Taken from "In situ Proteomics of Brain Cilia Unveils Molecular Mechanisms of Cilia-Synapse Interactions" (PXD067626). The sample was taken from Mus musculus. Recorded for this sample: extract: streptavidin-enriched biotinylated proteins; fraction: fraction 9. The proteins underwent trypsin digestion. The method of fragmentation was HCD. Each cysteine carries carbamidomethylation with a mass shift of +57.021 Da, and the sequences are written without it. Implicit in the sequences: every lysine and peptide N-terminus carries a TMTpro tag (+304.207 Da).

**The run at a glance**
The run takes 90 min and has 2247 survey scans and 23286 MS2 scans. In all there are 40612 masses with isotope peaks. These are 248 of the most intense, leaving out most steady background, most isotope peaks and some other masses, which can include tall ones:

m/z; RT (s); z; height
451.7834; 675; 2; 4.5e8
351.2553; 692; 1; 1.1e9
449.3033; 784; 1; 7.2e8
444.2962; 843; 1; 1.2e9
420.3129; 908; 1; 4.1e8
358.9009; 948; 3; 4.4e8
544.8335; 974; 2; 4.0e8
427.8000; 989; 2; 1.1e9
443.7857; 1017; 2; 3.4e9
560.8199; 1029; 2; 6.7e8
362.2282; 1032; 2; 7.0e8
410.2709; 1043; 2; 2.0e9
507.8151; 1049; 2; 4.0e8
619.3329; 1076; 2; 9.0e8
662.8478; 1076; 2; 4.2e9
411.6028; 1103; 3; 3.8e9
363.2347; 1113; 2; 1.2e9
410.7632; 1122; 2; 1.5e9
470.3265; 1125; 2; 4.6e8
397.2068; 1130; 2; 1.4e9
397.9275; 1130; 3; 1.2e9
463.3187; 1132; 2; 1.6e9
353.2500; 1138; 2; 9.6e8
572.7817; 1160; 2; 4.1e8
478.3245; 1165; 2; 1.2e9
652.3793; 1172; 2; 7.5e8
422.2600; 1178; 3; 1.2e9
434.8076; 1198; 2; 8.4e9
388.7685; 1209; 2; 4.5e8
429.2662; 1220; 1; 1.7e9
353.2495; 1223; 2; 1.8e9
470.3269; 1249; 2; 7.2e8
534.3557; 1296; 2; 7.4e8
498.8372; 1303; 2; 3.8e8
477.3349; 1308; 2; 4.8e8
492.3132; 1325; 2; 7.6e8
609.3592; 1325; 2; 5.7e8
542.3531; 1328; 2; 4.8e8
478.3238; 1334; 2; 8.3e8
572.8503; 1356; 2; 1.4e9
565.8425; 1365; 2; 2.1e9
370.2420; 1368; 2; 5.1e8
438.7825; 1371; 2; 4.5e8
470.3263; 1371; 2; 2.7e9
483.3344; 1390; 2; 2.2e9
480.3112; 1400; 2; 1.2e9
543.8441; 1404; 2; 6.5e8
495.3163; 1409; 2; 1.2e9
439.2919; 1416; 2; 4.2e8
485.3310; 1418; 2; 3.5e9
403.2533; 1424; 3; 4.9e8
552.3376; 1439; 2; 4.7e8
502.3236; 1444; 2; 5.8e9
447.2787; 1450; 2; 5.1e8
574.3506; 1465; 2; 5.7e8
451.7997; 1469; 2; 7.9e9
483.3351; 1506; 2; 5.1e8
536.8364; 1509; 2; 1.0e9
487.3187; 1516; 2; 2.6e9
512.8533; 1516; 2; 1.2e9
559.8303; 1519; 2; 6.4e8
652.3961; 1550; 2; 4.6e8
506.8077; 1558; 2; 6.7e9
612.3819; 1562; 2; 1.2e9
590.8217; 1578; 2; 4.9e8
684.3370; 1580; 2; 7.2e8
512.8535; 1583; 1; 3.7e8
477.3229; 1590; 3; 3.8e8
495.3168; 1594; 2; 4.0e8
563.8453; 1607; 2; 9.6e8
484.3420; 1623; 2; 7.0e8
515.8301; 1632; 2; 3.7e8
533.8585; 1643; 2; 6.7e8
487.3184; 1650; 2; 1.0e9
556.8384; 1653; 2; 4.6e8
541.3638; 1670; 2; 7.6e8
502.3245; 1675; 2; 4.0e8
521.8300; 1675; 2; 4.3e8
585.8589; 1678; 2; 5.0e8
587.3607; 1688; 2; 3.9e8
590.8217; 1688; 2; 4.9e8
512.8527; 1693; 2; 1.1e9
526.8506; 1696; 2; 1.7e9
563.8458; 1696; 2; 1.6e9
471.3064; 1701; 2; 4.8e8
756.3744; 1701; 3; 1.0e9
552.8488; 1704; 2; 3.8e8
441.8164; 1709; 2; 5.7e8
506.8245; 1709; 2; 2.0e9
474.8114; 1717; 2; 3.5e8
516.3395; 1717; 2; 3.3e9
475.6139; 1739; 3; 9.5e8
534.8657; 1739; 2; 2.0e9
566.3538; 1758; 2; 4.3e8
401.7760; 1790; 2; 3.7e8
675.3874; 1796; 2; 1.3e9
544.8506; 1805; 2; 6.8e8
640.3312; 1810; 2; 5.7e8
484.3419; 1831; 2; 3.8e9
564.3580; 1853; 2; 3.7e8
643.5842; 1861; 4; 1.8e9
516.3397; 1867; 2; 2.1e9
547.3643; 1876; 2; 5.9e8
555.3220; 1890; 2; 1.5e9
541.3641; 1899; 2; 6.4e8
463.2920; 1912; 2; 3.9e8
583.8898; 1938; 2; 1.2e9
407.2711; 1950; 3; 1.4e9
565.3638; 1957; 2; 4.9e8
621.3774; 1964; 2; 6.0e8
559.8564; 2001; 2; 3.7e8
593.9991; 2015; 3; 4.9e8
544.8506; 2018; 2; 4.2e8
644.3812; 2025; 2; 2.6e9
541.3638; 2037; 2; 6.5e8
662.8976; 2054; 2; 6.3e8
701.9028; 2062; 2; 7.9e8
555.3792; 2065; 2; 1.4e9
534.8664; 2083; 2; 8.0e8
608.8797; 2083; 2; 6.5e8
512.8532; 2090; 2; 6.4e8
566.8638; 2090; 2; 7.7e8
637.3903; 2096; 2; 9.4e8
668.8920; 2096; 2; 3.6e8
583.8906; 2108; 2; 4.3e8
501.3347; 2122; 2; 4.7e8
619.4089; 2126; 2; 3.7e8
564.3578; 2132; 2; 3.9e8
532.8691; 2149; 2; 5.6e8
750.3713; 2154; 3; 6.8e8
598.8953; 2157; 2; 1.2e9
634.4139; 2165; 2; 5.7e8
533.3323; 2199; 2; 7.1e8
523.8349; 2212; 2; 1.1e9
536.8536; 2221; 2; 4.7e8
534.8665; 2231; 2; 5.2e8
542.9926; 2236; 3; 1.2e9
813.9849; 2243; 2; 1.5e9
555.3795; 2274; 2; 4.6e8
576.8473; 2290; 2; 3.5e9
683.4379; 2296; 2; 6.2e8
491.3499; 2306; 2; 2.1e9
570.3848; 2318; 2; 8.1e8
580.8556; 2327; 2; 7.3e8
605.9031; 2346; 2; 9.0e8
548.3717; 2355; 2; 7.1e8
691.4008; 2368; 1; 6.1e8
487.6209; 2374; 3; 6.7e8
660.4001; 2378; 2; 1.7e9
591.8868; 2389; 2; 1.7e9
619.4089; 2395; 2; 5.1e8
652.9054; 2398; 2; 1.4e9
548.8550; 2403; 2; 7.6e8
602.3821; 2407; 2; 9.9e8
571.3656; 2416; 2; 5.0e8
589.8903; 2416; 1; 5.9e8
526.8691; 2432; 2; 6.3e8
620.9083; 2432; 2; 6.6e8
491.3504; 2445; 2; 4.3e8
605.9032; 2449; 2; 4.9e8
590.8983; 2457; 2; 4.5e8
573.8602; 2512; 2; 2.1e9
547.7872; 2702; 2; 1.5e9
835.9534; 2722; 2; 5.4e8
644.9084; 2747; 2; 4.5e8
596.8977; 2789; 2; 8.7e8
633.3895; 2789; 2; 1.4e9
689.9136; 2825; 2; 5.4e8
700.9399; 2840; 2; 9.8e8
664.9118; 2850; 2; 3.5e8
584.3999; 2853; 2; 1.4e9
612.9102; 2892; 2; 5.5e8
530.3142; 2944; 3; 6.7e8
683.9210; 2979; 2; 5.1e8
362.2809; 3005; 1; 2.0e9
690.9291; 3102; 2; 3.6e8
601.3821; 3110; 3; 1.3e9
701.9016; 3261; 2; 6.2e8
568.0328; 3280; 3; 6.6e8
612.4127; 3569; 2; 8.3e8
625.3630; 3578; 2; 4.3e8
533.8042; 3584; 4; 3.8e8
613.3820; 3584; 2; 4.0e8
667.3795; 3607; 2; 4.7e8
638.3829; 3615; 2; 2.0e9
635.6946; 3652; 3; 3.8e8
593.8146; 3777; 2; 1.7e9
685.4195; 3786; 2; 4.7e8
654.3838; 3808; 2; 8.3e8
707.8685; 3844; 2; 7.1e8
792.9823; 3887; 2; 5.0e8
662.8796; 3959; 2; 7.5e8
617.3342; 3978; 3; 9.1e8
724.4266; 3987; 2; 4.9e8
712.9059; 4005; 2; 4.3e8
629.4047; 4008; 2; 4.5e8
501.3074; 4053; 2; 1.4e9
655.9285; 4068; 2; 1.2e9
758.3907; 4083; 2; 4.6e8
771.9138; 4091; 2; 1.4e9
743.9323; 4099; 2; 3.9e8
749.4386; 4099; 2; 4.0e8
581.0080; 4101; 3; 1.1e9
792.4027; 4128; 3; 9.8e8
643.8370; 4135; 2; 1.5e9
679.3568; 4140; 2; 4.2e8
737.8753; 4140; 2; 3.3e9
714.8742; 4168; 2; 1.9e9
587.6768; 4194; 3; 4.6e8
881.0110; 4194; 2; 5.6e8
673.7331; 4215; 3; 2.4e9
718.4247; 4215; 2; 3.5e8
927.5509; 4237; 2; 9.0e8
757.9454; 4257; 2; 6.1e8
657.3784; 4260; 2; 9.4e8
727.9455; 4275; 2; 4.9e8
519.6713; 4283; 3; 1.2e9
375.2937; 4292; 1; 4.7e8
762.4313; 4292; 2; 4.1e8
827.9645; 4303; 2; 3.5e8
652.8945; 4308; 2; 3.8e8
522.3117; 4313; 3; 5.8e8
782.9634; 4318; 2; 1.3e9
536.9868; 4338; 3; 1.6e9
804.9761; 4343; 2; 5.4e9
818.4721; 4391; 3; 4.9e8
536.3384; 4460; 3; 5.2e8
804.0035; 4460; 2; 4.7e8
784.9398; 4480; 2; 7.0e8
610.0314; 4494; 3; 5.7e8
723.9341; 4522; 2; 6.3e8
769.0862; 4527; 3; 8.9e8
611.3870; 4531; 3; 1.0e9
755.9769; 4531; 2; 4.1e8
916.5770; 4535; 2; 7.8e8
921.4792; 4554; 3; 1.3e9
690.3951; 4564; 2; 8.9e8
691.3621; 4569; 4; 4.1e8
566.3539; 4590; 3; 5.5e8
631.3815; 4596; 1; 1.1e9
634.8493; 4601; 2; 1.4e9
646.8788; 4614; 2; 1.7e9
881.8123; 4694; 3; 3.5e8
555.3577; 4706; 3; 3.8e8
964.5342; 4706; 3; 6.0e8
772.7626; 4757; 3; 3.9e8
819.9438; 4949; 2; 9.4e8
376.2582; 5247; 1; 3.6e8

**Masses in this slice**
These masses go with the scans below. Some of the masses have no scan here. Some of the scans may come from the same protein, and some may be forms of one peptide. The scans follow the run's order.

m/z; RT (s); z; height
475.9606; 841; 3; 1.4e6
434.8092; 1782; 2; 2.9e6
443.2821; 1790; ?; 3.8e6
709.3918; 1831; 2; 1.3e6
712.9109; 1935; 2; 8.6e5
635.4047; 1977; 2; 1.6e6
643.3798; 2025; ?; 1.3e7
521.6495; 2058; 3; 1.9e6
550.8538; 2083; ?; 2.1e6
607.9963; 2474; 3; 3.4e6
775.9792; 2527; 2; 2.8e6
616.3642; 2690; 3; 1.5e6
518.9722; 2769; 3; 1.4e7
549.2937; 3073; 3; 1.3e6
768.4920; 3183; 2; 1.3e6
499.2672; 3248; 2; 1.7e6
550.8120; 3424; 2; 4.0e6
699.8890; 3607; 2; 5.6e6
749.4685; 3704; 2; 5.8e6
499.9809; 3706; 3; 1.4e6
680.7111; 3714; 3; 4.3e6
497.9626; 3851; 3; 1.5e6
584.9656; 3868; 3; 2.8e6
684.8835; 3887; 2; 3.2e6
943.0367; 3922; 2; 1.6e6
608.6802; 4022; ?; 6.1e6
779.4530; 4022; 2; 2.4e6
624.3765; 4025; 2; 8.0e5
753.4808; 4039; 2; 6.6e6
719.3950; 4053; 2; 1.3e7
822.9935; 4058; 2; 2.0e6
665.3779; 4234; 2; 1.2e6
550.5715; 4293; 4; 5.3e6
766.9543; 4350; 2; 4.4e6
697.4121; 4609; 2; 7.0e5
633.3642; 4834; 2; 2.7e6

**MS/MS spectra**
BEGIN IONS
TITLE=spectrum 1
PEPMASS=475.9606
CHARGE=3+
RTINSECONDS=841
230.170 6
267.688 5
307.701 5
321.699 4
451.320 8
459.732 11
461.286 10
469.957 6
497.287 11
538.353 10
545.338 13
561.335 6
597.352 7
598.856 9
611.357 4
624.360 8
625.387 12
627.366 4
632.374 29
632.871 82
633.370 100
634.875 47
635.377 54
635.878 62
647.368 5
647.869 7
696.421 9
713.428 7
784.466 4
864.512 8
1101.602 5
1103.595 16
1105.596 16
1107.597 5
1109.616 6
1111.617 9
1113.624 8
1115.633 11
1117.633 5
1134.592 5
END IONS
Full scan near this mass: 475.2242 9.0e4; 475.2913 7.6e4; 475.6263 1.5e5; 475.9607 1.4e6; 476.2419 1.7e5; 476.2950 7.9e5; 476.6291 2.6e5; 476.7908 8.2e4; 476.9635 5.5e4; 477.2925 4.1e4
Likeliest peptide: RTPAASSK
Reliability: 0.90
Fragment ions:
b(3)-NH3^2	321.699
y(1)	451.320
precursor-H2O^3	469.957
y(2)	538.353
b(2)-NH3	545.338
y(3)	625.387
y(4)	696.421
b(4)-NH3	713.428
b(5)-NH3	784.466
y(6)	864.512

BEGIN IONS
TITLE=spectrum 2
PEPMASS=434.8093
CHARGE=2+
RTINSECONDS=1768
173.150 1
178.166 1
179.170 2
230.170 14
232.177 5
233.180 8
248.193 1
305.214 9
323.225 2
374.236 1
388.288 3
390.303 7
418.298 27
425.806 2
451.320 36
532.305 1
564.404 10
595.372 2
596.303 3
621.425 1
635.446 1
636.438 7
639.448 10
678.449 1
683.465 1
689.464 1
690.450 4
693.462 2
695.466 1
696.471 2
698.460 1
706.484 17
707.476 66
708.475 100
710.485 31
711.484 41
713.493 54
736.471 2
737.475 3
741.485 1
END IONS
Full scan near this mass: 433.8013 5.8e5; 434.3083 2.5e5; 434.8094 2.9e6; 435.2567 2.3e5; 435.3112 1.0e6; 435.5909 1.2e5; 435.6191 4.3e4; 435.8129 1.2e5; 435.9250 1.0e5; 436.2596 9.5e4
Likeliest peptide: not identified

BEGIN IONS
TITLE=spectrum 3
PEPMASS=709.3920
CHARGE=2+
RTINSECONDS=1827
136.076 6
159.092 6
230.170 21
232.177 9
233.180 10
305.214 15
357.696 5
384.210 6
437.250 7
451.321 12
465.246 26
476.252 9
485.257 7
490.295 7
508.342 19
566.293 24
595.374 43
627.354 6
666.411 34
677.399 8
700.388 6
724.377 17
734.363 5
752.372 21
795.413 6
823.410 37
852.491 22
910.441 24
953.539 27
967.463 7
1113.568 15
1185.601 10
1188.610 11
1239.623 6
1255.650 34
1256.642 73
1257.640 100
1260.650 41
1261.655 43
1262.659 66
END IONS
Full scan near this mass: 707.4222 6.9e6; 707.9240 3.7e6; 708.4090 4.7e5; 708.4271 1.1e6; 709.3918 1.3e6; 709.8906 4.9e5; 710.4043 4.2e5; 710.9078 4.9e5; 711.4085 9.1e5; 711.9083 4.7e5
Likeliest peptide: CTWASGK
Reliability: 0.99
Fragment ions:
imm. W	159.092
intact tag	305.214
a(1)	437.250
y(1)	451.321
b(1)	465.246
y(2)	508.342
b(2)	566.293
y(3)	595.374
y(4)	666.411
precursor-H2O^2	700.388
a(3)	724.377
b(3)-H2O	734.363
b(3)	752.372
a(4)	795.413
b(4)	823.410
y(5)	852.491
b(5)	910.441
y(6)	953.539
b(6)	967.463

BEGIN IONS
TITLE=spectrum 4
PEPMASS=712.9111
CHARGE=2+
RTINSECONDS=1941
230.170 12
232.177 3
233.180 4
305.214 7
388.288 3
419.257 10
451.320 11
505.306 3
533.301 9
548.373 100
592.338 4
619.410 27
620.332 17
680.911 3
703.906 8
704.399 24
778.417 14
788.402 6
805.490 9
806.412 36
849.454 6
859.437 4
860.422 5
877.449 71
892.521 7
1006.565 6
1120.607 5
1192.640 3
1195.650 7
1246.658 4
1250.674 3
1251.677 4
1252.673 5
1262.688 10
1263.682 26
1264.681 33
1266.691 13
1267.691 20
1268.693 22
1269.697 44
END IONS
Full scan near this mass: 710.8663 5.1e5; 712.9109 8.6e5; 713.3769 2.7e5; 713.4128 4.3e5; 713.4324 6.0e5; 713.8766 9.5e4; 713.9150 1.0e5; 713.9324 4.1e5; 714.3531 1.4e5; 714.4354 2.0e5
Likeliest peptide: NNSWAPK
Reliability: 0.99
Fragment ions:
intact tag	305.214
b(1)	419.257
y(1)	451.320
a(2)	505.306
b(2)	533.301
y(2)	548.373
a(3)	592.338
y(3)	619.410
b(3)	620.332
precursor-H2O^2	703.906
precursor-NH3^2	704.399
a(4)	778.417
b(4)-H2O	788.402
y(4)	805.490
b(4)	806.412
a(5)	849.454
b(5)-H2O	859.437
b(5)-NH3	860.422
b(5)	877.449
y(5)	892.521
y(6)	1006.565

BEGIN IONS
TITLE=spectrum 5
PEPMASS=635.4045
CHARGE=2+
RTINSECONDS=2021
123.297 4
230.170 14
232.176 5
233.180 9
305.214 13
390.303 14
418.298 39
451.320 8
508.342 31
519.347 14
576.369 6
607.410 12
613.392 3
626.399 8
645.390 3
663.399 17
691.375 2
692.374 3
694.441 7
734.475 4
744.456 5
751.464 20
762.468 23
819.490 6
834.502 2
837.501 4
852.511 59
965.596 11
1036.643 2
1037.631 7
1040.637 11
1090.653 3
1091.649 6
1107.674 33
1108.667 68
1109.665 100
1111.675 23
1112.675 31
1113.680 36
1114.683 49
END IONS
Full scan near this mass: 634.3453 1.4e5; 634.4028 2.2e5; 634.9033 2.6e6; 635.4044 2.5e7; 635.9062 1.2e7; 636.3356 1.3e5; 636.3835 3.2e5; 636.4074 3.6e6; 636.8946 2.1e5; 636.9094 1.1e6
Likeliest peptide: ITGSVGK
Reliability: 0.99
Fragment ions:
intact tag	305.214
a(1)	390.303
b(1)	418.298
y(1)	451.320
y(2)	508.342
b(2)	519.347
b(3)	576.369
y(3)	607.410
precursor-H2O^2	626.399
b(4)-H2O	645.390
b(4)	663.399
y(4)	694.441
a(5)	734.475
b(5)-H2O	744.456
y(5)	751.464
b(5)	762.468
b(6)	819.490
y(6)-H2O	834.502
y(6)	852.511

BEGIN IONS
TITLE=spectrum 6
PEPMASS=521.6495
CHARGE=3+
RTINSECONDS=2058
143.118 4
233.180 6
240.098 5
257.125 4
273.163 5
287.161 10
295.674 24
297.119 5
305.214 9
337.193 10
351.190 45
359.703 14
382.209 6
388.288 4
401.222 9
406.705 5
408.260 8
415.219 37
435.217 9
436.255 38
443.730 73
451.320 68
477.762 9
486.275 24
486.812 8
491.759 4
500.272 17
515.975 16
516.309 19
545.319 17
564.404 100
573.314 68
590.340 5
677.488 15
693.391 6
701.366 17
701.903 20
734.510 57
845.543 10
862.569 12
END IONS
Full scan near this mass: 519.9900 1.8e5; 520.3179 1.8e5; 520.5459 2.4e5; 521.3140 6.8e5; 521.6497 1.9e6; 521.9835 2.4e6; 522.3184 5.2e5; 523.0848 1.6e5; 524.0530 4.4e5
Likeliest peptide: MHQQGILK
Reliability: 0.99
Fragment ions:
internal QQ	257.125
b(2)^2	287.161
intact tag	305.214
b(3)^2	351.190
b(4)-NH3^2	406.705
a(1)	408.260
b(4)^2	415.219
b(5)-NH3^2	435.217
b(1)	436.255
b(5)^2	443.730
y(1)	451.320
b(6)-NH3^2	491.759
b(6)^2	500.272
precursor-NH3^3	515.975
precursor-NH3^3+i	516.309
a(2)	545.319
y(2)	564.404
b(2)	573.314
y(3)	677.488
b(3)	701.366
y(4)	734.510
y(5)-NH3	845.543
y(5)	862.569

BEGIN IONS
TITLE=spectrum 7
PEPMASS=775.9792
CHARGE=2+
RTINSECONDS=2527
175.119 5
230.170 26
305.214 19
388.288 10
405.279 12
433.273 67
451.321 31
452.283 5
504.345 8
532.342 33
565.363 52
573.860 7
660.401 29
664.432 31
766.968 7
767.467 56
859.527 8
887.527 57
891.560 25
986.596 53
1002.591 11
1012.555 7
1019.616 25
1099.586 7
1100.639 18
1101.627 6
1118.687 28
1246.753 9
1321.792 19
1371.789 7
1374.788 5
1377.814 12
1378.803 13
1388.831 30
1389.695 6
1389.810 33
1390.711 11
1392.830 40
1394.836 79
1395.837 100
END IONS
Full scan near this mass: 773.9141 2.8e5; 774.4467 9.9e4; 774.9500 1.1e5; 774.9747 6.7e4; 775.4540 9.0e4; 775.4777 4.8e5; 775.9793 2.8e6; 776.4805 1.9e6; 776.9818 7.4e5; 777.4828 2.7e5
Likeliest peptide: QVQNLVNK
Reliability: 0.99
Fragment ions:
intact tag	305.214
a(1)	405.279
b(1)	433.273
y(1)	451.321
a(2)	504.345
b(2)	532.342
y(2)	565.363
b(3)	660.401
y(3)	664.432
precursor-H2O^2	766.968
precursor-NH3^2	767.467
a(5)	859.527
b(5)	887.527
y(5)	891.560
b(6)	986.596
y(6)-NH3	1002.591
y(6)	1019.616
b(7)	1100.639
y(7)	1118.687

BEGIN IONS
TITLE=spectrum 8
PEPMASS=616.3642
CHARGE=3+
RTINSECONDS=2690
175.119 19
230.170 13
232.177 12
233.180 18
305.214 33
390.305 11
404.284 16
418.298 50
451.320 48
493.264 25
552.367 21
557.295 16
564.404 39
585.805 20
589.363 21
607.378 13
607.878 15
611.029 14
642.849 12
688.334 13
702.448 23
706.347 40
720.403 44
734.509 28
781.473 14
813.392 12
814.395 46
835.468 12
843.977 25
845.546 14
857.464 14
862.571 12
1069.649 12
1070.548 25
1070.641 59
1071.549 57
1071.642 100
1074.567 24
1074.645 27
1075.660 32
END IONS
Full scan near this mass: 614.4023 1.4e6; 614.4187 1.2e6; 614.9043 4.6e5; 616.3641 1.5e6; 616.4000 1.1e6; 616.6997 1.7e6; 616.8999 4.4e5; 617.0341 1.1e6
Compared with scan 6, this peptide measures about 284.14 Da heavier. Recurring here: scan 6's y(1), y(2), y(4) and y(5). Shifted by that mass, divided by the ion's charge: scan 6's b(1) to 720.403 (b(4) here), b(2) to 857.464 (b(5) here), b(3)^2 to 493.264 (b(6)^2 here), b(4)^2 to 557.295 (b(7)^2 here), b(5)^2 to 585.805 (b(8)^2 here).
Likeliest peptide: VGQMHQQGILK
Reliability: 0.99
Fragment ions:
intact tag	305.214
b(1)	404.284
y(1)	451.320
b(6)^2	493.264
b(7)^2	557.295
y(2)	564.404
b(8)^2	585.805
b(3)	589.363
b(4)	720.403
y(4)	734.509
y(5)-NH3	845.546
b(5)	857.464
y(5)	862.571

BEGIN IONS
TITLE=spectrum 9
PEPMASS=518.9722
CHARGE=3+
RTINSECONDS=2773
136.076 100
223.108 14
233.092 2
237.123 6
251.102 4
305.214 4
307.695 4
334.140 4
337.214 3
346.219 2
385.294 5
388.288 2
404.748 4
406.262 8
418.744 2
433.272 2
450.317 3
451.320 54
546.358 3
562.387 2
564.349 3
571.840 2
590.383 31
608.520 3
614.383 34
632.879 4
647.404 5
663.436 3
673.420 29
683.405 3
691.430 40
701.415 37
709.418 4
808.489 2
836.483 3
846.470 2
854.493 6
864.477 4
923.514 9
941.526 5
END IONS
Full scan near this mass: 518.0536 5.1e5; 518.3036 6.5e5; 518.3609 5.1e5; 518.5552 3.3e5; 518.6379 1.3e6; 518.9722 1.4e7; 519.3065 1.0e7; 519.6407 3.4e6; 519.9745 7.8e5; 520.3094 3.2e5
Likeliest peptide: TLATYSYK
Reliability: 0.99
Fragment ions:
imm. Y	136.076
internal YS-CO	223.108
internal YS-H2O	233.092
internal YS	251.102
intact tag	305.214
y(2)^2	307.695
b(1)	406.262
y(1)	451.320
a(3)	562.387
b(3)	590.383
y(2)	614.383
a(4)	663.436
b(4)-H2O	673.420
y(3)-H2O	683.405
b(4)	691.430
y(3)	701.415
b(5)-H2O	836.483
y(4)-H2O	846.470
b(5)	854.493
y(4)	864.477
b(6)-H2O	923.514
b(6)	941.526

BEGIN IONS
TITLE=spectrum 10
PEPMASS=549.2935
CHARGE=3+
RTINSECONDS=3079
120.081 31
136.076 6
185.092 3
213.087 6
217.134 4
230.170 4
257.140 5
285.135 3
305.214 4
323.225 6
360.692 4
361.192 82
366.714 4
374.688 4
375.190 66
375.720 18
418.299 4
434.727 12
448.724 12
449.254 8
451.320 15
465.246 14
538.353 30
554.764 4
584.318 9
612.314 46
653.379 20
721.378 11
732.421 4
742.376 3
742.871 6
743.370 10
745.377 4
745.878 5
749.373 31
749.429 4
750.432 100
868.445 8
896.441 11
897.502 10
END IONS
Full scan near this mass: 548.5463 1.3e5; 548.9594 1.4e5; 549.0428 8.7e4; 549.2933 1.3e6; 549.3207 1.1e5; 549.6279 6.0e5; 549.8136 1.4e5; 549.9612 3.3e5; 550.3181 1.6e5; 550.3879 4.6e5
Likeliest peptide: CFHFPDSK
Reliability: 0.99
Fragment ions:
imm. F	120.081
internal PD-CO	185.092
internal PD	213.087
internal FH-CO	257.140
internal FH	285.135
intact tag	305.214
y(4)-H2O^2	366.714
b(3)^2	375.190
y(4)^2	375.720
b(4)^2	448.724
y(5)^2	449.254
y(1)	451.320
b(1)	465.246
y(2)	538.353
b(6)^2	554.764
a(2)	584.318
b(2)	612.314
y(3)	653.379
a(3)	721.378
y(4)-H2O	732.421
b(3)	749.373
y(4)	750.432
a(4)	868.445
b(4)	896.441
y(5)	897.502

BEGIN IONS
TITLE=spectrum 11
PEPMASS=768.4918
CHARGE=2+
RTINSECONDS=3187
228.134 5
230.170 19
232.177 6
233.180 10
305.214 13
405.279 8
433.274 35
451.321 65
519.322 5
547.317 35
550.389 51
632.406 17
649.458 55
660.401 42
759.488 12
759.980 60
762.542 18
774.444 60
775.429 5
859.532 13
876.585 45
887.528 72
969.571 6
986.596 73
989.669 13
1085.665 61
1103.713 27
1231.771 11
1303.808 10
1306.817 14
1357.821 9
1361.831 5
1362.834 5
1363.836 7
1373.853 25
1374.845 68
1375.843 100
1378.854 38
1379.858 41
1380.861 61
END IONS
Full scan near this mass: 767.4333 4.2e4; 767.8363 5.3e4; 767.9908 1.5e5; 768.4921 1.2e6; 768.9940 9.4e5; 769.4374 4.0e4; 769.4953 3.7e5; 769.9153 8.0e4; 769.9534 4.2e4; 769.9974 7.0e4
Likeliest peptide: QNINIVVK
Reliability: 0.99
Fragment ions:
internal NI	228.134
intact tag	305.214
a(1)	405.279
b(1)	433.274
y(1)	451.321
a(2)	519.322
b(2)	547.317
y(2)	550.389
a(3)	632.406
y(3)	649.458
b(3)	660.401
precursor-H2O^2	759.488
precursor-NH3^2	759.980
y(4)	762.542
b(4)	774.444
a(5)	859.532
y(5)	876.585
b(5)	887.528
b(6)-NH3	969.571
b(6)	986.596
y(6)	989.669
b(7)	1085.665
y(7)	1103.713

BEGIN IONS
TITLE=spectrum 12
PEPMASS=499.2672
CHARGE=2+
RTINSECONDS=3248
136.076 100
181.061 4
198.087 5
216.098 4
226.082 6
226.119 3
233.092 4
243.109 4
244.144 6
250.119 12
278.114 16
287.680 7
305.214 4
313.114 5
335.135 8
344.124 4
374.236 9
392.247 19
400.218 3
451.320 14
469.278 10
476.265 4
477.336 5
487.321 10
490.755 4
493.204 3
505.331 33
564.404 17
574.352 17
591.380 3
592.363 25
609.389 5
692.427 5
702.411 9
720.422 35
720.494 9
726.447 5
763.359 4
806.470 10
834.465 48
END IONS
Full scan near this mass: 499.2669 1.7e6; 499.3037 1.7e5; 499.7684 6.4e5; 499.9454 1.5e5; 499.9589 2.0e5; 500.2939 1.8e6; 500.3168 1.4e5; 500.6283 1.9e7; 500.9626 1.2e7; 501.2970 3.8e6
Likeliest peptide: none found

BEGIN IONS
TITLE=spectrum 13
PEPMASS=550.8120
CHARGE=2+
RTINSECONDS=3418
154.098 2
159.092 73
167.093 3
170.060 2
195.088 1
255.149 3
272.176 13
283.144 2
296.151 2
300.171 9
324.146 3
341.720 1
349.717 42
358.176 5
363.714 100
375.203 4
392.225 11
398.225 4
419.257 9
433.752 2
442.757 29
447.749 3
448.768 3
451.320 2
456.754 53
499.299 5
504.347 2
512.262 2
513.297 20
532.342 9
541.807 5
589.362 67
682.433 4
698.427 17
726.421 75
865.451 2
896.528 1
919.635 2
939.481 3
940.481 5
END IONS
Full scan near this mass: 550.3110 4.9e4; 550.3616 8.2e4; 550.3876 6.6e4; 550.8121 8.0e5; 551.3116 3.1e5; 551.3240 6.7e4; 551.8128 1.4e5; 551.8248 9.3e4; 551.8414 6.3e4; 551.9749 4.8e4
Likeliest peptide: NLGHWLG
Reliability: 0.99
Fragment ions:
imm. W	159.092
internal GH-CO	167.093
internal GH	195.088
internal WL-CO	272.176
internal HW-CO	296.151
internal WL	300.171
internal HW	324.146
b(4)^2	363.714
y(3)	375.203
b(1)	419.257
b(5)-H2O^2	447.749
b(5)^2	456.754
a(2)	504.347
y(4)	512.262
b(6)^2	513.297
b(2)	532.342
precursor-H2O^2	541.807
b(3)	589.362
a(4)	698.427
b(4)	726.421

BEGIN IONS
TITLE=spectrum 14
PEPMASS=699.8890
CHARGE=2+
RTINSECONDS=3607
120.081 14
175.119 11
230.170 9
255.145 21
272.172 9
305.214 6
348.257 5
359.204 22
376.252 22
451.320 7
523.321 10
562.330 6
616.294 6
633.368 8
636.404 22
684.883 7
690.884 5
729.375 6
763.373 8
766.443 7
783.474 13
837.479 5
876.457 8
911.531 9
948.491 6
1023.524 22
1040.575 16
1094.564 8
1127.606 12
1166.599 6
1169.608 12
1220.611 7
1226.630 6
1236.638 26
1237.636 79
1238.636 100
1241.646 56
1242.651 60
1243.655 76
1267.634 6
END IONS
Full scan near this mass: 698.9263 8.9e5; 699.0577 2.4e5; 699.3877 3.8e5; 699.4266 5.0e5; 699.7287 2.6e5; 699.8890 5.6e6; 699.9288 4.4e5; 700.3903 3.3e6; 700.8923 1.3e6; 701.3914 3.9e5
Likeliest peptide: AFLFQESPR
Reliability: 0.99
Fragment ions:
imm. F	120.081
y(1)	175.119
y(2)-NH3	255.145
y(2)	272.172
intact tag	305.214
a(1)	348.257
y(3)	359.204
b(1)	376.252
b(2)	523.321
b(3)	636.404
precursor-H2O^2	690.884
y(6)	763.373
b(4)	783.474
y(7)	876.457
b(5)	911.531
y(8)	1023.524
b(6)	1040.575
b(7)	1127.606

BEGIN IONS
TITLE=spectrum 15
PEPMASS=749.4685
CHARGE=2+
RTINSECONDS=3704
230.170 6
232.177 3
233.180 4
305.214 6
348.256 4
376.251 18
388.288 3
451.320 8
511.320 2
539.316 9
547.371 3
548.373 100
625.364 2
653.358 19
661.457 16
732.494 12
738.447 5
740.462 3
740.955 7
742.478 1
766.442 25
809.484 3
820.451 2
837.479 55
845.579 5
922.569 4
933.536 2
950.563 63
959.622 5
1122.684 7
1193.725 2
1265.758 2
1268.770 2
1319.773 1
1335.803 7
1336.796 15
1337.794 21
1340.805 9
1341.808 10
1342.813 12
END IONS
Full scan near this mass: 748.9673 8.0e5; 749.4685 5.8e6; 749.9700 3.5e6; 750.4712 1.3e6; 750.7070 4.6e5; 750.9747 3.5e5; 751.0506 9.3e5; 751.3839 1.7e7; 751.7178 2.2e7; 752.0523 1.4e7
Likeliest peptide: AYNLALPK
Reliability: 0.99
Fragment ions:
intact tag	305.214
a(1)	348.256
b(1)	376.251
y(1)	451.320
a(2)	511.320
b(2)	539.316
y(2)	548.373
a(3)	625.364
b(3)	653.358
y(3)	661.457
y(4)	732.494
a(4)	738.447
precursor-H2O^2	740.462
precursor-NH3^2	740.955
b(4)	766.442
a(5)	809.484
b(5)-NH3	820.451
b(5)	837.479
y(5)	845.579
a(6)	922.569
b(6)-NH3	933.536
b(6)	950.563
y(6)	959.622
y(7)	1122.684

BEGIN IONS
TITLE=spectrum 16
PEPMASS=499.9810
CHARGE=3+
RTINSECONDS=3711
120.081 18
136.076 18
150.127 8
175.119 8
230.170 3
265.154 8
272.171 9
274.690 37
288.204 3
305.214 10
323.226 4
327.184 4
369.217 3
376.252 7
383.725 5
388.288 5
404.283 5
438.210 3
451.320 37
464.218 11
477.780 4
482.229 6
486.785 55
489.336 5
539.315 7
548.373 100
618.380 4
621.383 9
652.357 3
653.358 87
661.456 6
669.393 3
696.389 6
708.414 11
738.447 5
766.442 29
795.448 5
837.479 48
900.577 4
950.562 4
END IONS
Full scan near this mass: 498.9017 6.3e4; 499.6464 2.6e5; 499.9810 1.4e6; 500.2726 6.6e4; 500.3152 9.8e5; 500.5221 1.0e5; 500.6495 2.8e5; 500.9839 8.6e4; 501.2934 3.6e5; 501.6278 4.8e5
The same neutral mass as scan 15, in a different charge state and at about the same time. Shared peaks include scan 15's b(2), b(3), b(4), b(5), b(6), y(1), y(2) and y(3).
Likeliest peptide: AYNLALPK
Reliability: 0.99
Fragment ions:
imm. Y	136.076
y(2)^2	274.690
intact tag	305.214
b(1)	376.252
y(1)	451.320
b(2)	539.315
y(2)	548.373
b(3)	653.358
y(3)	661.456
a(4)	738.447
b(4)	766.442
b(5)	837.479
b(6)	950.562

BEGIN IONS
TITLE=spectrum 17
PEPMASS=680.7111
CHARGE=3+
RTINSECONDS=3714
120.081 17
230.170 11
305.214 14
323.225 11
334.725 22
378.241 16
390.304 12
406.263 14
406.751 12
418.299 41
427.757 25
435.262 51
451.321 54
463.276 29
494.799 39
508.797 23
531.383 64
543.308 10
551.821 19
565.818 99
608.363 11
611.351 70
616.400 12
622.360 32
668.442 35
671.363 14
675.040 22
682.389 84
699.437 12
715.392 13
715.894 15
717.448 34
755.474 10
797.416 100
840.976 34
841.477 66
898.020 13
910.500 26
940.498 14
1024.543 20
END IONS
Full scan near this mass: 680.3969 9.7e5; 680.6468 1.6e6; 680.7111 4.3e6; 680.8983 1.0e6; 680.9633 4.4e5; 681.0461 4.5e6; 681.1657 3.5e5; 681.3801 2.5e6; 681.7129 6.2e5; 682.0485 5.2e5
Likeliest peptide: IIHSGGFNLDACK
Reliability: 0.99
Fragment ions:
imm. F	120.081
intact tag	305.214
b(3)^2	334.725
b(4)^2	378.241
a(1)	390.304
b(5)^2	406.751
b(1)	418.299
b(6)^2	435.262
y(1)	451.321
b(7)^2	508.797
b(2)	531.383
b(8)^2	565.818
y(2)	611.351
b(9)^2	622.360
b(3)	668.442
b(10)-NH3^2	671.363
precursor-NH3^3	675.040
y(3)	682.389
b(11)^2	715.392
b(11)^2+i	715.894
b(4)	755.474
y(4)	797.416
y(5)	910.500
y(6)	1024.543

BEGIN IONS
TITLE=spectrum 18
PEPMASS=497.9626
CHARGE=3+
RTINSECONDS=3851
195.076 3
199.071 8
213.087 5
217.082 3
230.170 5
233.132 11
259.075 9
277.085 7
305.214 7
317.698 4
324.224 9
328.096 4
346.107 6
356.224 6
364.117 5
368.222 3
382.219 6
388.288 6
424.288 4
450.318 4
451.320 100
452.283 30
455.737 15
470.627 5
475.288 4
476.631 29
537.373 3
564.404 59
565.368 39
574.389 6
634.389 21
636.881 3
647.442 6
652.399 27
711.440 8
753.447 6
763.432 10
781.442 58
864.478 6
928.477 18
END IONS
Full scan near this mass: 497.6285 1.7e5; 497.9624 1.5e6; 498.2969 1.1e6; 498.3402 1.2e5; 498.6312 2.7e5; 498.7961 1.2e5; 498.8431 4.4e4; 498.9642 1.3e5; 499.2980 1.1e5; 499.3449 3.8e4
Likeliest peptide: FLSEM(+15.99)LK
Reliability: 0.99
Fragment ions:
internal SE-H2O	199.071
internal SE	217.082
internal EM(+15.99)-H2O	259.075
internal EM(+15.99)	277.085
intact tag	305.214
y(3)-CH4SO^2	324.224
internal SEM(+15.99)-H2O	346.107
y(3)^2	356.224
internal SEM(+15.99)	364.117
a(1)	424.288
y(1)	451.320
b(1)	452.283
precursor-CH4SO^3	476.631
a(2)	537.373
y(2)	564.404
b(2)	565.368
b(3)-H2O	634.389
y(3)-CH4SO	647.442
b(3)	652.399
y(3)	711.440
a(4)	753.447
b(4)-H2O	763.432
b(4)	781.442
b(5)-CH4SO	864.478
b(5)	928.477

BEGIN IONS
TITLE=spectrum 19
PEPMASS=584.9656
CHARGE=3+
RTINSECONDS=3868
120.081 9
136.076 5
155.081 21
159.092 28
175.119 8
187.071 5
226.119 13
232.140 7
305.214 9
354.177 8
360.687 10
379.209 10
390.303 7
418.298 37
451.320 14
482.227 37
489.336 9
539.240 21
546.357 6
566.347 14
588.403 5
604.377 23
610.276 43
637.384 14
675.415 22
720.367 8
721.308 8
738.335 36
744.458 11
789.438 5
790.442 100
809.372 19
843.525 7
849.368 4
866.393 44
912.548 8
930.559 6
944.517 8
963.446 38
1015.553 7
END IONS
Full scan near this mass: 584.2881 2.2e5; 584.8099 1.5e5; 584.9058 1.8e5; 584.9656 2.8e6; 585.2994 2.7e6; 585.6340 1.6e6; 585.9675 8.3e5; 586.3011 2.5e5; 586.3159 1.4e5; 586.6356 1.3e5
Likeliest peptide: LWADPGAQACFGR
Reliability: 0.99
Fragment ions:
imm. F	120.081
internal PG	155.081
imm. W	159.092
y(1)	175.119
internal AD	187.071
internal PGA	226.119
y(2)	232.140
intact tag	305.214
internal PGAQ	354.177
y(3)	379.209
a(1)	390.303
b(1)	418.298
y(9)^2	482.227
y(4)	539.240
b(2)	604.377
y(5)	610.276
b(3)	675.415
y(6)-NH3	721.308
y(6)	738.335
b(4)	790.442
y(7)	809.372
y(8)-NH3	849.368
y(8)	866.393
b(6)	944.517
y(9)	963.446
b(7)	1015.553

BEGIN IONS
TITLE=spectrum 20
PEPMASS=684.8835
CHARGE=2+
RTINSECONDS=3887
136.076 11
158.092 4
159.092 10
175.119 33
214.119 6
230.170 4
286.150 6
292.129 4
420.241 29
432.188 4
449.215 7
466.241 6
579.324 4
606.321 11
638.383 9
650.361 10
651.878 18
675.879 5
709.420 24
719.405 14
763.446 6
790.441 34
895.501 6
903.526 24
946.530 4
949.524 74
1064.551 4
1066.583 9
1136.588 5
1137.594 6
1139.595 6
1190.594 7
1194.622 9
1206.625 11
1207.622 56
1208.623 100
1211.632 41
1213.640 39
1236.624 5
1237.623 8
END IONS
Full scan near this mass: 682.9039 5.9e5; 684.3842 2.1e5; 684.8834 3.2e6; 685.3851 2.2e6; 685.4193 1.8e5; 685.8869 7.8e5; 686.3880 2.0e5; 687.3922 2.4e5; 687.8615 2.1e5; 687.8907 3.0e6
Likeliest peptide: DWIAIYQR
Reliability: 0.99
Fragment ions:
imm. Y	136.076
y(1)-NH3	158.092
imm. W	159.092
y(1)	175.119
y(2)-NH3	286.150
internal YQ	292.129
b(1)	420.241
y(3)-NH3	449.215
y(3)	466.241
y(4)	579.324
b(2)	606.321
y(5)	650.361
precursor-H2O^2	675.879
b(3)	719.405
y(6)	763.446
b(4)	790.441
b(5)	903.526
y(7)	949.524
b(6)	1066.583

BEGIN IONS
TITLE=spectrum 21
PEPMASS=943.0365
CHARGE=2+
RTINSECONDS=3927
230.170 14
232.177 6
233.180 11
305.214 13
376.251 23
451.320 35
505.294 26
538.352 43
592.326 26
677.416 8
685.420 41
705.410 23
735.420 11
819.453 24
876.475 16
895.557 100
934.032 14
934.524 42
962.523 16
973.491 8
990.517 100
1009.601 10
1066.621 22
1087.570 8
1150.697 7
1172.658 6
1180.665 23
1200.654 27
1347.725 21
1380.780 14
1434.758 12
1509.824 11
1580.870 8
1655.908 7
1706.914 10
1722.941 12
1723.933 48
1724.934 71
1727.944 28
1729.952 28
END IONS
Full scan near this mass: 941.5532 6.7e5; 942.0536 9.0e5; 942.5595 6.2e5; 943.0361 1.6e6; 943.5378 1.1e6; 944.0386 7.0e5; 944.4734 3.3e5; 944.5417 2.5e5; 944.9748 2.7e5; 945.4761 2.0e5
Likeliest peptide: AESLNGNPLFSK
Reliability: 0.99
Fragment ions:
intact tag	305.214
b(1)	376.251
y(1)	451.320
b(2)	505.294
y(2)	538.352
b(3)	592.326
a(4)	677.416
y(3)	685.420
b(4)	705.410
b(5)	819.453
b(6)	876.475
y(5)	895.557
precursor-H2O^2	934.032
precursor-NH3^2	934.524
a(7)	962.523
b(7)-NH3	973.491
b(7)	990.517
y(6)	1009.601
y(7)	1066.621
b(8)	1087.570
a(9)	1172.658
y(8)	1180.665
b(9)	1200.654
b(10)	1347.725
y(10)	1380.780
b(11)	1434.758
y(11)	1509.824

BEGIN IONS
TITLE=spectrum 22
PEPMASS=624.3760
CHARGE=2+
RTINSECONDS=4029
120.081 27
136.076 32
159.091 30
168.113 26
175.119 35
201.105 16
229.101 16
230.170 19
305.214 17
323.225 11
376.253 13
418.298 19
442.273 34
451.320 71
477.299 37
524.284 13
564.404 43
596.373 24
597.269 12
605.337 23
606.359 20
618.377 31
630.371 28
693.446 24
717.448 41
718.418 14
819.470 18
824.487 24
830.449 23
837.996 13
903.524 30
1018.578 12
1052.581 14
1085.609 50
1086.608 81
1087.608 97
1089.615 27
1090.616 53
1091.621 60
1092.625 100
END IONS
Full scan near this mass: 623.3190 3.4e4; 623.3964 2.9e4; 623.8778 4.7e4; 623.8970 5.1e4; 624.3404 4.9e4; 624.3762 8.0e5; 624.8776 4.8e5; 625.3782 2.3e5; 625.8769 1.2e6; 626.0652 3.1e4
Likeliest peptide: IAEVWIGR
Reliability: 0.98
Fragment ions:
imm. W	159.091
y(1)	175.119
intact tag	305.214
b(1)	418.298
b(3)	618.377
y(5)	630.371
b(4)	717.448
y(7)	830.449
b(5)	903.524

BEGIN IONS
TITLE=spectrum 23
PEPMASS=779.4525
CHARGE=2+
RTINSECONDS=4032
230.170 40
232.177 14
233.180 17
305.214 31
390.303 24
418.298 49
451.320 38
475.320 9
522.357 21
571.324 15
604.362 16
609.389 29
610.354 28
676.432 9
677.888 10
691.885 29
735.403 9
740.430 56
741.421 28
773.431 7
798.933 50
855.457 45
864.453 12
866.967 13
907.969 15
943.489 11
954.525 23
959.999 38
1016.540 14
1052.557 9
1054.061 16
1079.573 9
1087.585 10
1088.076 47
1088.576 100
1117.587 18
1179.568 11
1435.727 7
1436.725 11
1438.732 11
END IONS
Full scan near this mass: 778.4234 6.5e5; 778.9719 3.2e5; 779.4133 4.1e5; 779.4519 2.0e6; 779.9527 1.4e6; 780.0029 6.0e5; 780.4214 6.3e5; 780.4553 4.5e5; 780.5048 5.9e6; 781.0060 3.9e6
Likeliest peptide: IAMDFPGAK
Reliability: 0.60
Alternative assignments: IADMFPGAK [0.10]
The peaks leave doubt about the order of one residue pair.
Fragment ions for the first candidate:
intact tag	305.214
a(1)	390.303
b(1)	418.298
y(1)	451.320
y(2)	522.357
y(4)	676.432
b(4)	735.403

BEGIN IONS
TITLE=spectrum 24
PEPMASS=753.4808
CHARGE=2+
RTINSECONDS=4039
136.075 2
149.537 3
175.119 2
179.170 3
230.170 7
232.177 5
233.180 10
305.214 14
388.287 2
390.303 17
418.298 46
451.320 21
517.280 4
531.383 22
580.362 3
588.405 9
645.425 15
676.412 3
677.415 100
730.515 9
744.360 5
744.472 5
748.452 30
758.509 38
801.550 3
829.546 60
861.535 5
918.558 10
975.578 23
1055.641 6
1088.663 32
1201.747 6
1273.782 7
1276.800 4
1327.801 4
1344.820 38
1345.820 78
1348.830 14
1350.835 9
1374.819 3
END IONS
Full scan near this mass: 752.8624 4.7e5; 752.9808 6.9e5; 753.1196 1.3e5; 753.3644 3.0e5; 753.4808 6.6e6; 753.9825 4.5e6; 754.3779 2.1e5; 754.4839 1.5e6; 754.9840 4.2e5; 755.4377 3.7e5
Likeliest peptide: ILGGLAPEK
Reliability: 0.99
Fragment ions:
intact tag	305.214
a(1)	390.303
b(1)	418.298
y(1)	451.320
b(2)	531.383
y(2)	580.362
b(3)	588.405
b(4)	645.425
y(3)	677.415
a(5)	730.515
precursor-H2O^2	744.472
y(4)	748.452
b(5)	758.509
a(6)	801.550
b(6)	829.546
y(5)	861.535
y(6)	918.558
y(7)	975.578
b(8)	1055.641
y(8)	1088.663

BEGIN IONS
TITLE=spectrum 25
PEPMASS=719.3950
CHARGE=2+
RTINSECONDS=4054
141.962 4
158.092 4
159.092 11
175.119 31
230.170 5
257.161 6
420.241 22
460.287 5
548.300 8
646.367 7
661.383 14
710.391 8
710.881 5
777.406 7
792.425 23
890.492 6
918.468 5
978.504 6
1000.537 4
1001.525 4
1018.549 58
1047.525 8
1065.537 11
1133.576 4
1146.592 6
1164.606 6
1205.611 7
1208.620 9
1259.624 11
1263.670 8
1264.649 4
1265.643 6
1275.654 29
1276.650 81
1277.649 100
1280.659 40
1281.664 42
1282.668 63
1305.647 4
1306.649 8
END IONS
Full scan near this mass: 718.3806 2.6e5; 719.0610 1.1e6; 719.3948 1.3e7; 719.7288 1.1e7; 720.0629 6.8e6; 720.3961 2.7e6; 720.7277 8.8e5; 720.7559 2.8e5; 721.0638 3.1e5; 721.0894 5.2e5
Likeliest peptide: DQLMWSVVR
Reliability: 0.99
Fragment ions:
y(1)-NH3	158.092
imm. W	159.092
y(1)	175.119
y(2)-NH3	257.161
b(1)	420.241
y(4)	460.287
b(2)	548.300
y(5)	646.367
b(3)	661.383
precursor-H2O^2	710.391
precursor-NH3^2	710.881
y(6)	777.406
b(4)	792.425
y(7)	890.492
b(5)	978.504
y(8)-H2O	1000.537
y(8)-NH3	1001.525
y(8)	1018.549
b(6)-H2O	1047.525
b(6)	1065.537
b(7)-H2O	1146.592
b(7)	1164.606
b(8)	1263.670

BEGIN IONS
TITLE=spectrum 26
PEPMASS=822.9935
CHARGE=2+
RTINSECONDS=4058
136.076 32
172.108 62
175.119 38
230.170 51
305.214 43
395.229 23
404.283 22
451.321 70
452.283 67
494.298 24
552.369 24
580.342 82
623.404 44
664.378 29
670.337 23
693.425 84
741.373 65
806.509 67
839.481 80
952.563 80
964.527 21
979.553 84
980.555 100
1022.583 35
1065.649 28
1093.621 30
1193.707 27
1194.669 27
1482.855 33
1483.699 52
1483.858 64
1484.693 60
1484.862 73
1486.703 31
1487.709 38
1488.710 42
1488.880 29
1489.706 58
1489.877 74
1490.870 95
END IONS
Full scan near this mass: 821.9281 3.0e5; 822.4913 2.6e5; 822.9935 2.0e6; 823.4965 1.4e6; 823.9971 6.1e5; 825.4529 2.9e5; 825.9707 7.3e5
Likeliest peptide: FQIISEATK
Reliability: 0.99
Fragment ions:
intact tag	305.214
y(1)	451.321
b(1)	452.283
y(2)	552.369
b(2)	580.342
y(3)	623.404
b(3)	693.425
b(4)	806.509
y(5)	839.481
y(6)	952.563
b(6)	1022.583
y(7)	1065.649
b(7)	1093.621
y(8)	1193.707
b(8)	1194.669

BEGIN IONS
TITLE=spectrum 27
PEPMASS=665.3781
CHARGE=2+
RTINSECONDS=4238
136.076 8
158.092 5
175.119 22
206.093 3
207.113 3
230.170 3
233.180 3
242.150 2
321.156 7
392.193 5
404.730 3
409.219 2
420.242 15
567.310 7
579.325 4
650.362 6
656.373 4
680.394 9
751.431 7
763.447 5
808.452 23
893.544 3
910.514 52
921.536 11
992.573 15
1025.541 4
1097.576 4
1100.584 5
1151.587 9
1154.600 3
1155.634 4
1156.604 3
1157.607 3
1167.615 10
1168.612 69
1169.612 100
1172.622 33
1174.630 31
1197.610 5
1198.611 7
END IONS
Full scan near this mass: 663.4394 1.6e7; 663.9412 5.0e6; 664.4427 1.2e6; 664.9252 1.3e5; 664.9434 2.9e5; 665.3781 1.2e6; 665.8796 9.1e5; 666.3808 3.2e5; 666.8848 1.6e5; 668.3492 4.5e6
Likeliest peptide: DFLAGLAYR
Reliability: 0.99
Fragment ions:
imm. Y	136.076
y(1)-NH3	158.092
y(1)	175.119
internal LAG	242.150
y(2)-NH3	321.156
y(3)-NH3	392.193
y(3)	409.219
b(1)	420.242
b(2)	567.310
y(5)	579.325
y(6)	650.362
precursor-H2O^2	656.373
b(3)	680.394
b(4)	751.431
y(7)	763.447
b(5)	808.452
a(6)	893.544
y(8)	910.514
b(6)	921.536
b(7)	992.573
b(8)	1155.634

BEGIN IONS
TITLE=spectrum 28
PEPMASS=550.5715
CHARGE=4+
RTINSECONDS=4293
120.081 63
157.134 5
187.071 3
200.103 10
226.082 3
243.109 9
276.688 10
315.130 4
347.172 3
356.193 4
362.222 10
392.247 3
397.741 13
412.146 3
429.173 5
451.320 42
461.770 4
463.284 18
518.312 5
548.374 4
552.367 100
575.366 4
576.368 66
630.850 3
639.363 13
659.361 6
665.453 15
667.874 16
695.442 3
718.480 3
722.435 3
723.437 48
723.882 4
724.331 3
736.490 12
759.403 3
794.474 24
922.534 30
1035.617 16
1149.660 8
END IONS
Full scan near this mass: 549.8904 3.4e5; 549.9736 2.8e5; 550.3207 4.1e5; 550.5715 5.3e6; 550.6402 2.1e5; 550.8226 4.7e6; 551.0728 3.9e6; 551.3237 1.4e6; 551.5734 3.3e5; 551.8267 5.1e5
Likeliest peptide: SALFAQLNQGEAITK
Reliability: 0.99
Fragment ions:
imm. F	120.081
internal GE	187.071
internal AQ	200.103
internal NQ	243.109
y(2)^2	276.688
internal QGE	315.130
internal FAQ	347.172
internal QLN	356.193
b(1)	392.247
internal NQGE	429.173
y(1)	451.320
b(2)	463.284
a(3)	548.374
y(2)	552.367
b(3)	576.368
y(3)	665.453
a(4)	695.442
y(4)-H2O	718.480
b(4)	723.437
y(4)	736.490
b(5)	794.474
b(6)	922.534
b(7)	1035.617
b(8)	1149.660

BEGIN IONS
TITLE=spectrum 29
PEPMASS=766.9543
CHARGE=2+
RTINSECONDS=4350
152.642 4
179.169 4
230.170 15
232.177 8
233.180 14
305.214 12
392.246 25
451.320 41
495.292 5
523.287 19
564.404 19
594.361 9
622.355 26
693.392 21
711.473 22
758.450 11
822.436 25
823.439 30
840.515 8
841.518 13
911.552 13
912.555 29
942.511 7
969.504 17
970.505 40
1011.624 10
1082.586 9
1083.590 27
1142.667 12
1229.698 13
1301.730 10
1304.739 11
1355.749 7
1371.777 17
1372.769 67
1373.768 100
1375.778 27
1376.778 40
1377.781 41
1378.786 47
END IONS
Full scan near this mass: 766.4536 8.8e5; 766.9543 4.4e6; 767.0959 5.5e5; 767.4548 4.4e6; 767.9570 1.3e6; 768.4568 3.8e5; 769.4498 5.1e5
Likeliest peptide: SMVAEFLK
Reliability: 0.99
Fragment ions:
intact tag	305.214
b(1)	392.246
y(1)	451.320
a(2)	495.292
b(2)	523.287
y(2)	564.404
a(3)	594.361
b(3)	622.355
b(4)	693.392
y(3)	711.473
b(5)	822.436
y(4)	840.515
y(5)	911.552
b(6)	969.504
b(7)	1082.586

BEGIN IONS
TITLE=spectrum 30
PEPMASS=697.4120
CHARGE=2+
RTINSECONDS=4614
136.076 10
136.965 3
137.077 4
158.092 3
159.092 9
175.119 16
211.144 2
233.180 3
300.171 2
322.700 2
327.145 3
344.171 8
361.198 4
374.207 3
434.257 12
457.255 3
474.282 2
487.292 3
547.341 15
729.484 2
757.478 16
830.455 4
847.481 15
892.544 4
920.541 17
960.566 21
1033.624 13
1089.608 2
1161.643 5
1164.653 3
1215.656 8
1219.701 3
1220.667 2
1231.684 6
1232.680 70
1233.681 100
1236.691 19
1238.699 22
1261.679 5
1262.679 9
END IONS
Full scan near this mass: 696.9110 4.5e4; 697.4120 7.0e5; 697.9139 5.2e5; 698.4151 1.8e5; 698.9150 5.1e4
Likeliest peptide: ELPLYLWR
Reliability: 0.99
Fragment ions:
imm. Y	136.076
y(1)-NH3	158.092
imm. W	159.092
y(1)	175.119
y(2)-NH3	344.171
y(2)	361.198
internal PLY	374.207
b(1)	434.257
y(3)-NH3	457.255
y(3)	474.282
internal LPLY	487.292
b(2)	547.341
a(4)	729.484
b(4)	757.478
y(6)-NH3	830.455
y(6)	847.481
a(5)	892.544
b(5)	920.541
y(7)	960.566
b(6)	1033.624
b(7)	1219.701

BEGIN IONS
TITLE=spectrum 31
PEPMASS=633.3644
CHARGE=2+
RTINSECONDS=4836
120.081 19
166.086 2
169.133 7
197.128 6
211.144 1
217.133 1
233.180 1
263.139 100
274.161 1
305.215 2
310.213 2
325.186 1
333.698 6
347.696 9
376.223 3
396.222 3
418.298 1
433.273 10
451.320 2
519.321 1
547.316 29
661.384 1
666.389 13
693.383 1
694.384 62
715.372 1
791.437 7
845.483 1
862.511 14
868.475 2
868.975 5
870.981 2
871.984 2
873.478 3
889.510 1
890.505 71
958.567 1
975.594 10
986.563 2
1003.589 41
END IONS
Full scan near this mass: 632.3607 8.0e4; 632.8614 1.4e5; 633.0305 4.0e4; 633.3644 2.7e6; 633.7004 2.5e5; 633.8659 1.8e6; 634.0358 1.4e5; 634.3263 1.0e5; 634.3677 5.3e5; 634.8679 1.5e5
Likeliest peptide: QNFPVIPF
Reliability: 0.99
Fragment ions:
imm. F	120.081
y(1)	166.086
internal PV-CO	169.133
internal PV	197.128
internal IP	211.144
y(2)	263.139
intact tag	305.215
internal PVI	310.213
y(3)	376.223
b(1)	433.273
a(2)	519.321
b(2)	547.316
a(3)	666.389
b(3)	694.384
b(4)	791.437
a(5)	862.511
b(5)-NH3	873.478
b(5)	890.505
a(6)	975.594
b(6)-NH3	986.563
b(6)	1003.589

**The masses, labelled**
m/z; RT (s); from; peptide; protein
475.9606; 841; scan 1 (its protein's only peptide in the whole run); RTPAASSK; Llgl1 (rests on one peptide)
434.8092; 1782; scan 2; unknown; -
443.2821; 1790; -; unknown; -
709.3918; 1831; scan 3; CTWASGK; Vps13c
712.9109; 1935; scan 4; NNSWAPK; Unc13a
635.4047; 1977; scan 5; ITGSVGK; Vps13c
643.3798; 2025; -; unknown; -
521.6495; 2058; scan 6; MHQQGILK; Cnot1
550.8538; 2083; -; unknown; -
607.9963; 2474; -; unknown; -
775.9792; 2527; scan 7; QVQNLVNK; Dsp
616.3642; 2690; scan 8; VGQMHQQGILK; Cnot1
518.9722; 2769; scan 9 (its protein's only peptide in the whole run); TLATYSYK; Cdc16 (rests on one peptide)
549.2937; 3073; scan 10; CFHFPDSK; Vps13c
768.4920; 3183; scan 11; QNINIVVK; Vps13c
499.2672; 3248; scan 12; unknown; -
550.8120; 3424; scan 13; NLGHWLG; Cnot1
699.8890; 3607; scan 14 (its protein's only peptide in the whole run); AFLFQESPR; Nell2 (rests on one peptide)
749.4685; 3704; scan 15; AYNLALPK; Vps13c
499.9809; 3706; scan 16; AYNLALPK; Vps13c
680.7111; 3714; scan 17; IIHSGGFNLDACK; Gnaz
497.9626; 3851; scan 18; FLSEM(+15.99)LK; Dsp
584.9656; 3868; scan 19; LWADPGAQACFGR; Gnaz
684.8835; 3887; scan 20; DWIAIYQR; Prkacb (or a close relative)
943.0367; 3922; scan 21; AESLNGNPLFSK; Fech
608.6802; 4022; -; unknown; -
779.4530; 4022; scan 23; IAMDFPGAK (uncertain); Amt, if the peptide is right
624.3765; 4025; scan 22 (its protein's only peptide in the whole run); IAEVWIGR; Purg (rests on one peptide)
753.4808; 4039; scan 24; ILGGLAPEK; Cnot1
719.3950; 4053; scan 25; DQLMWSVVR; Vps13c
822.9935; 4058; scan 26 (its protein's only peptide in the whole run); FQIISEATK; Ganc (rests on one peptide)
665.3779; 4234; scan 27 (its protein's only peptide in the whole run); DFLAGLAYR; Tph2 (rests on one peptide)
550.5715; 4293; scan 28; SALFAQLNQGEAITK; Cap2
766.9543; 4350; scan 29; SMVAEFLK; Cap2
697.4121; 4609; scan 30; ELPLYLWR; Epg5
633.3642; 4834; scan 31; QNFPVIPF; Epg5

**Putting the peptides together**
- Scans 3, 5, 10, 11, 15, 16 and 25: 6 peptides of Intermembrane lipid transfer protein VPS13C (Vps13c, Q8BX70). These scans cover residues 517-524, 1479-1486, 2179-2193, 3390-3398 and 3476-3482 of its 3748 residues.
- Scans 6, 8, 13 and 24: 4 peptides of CCR4-NOT transcription complex subunit 1 (Cnot1, Q6ZQ08). These scans cover residues 627-635, 1193-1199 and 1879-1889 of its 2375 residues.
- Scans 7 and 18: 2 peptides of Desmoplakin (Dsp, E9Q557). These scans cover residues 446-453 and 1028-1034 of its 2883 residues.
- Scans 17 and 19: 2 peptides of Guanine nucleotide-binding protein G(z) subunit alpha (Gnaz, O70443). These scans cover residues 55-67 and 131-143 of its 355 residues.
- Scans 28 and 29: 2 peptides of Adenylyl cyclase-associated protein 2 (Cap2, Q9CYT6). These scans cover residues 55-62 and 261-275 of its 476 residues.
- Scans 30 and 31: 2 peptides of Ectopic P granules protein 5 homolog (Epg5, Q80TA9). These scans cover residues 854-861 and 980-987 of its 2572 residues.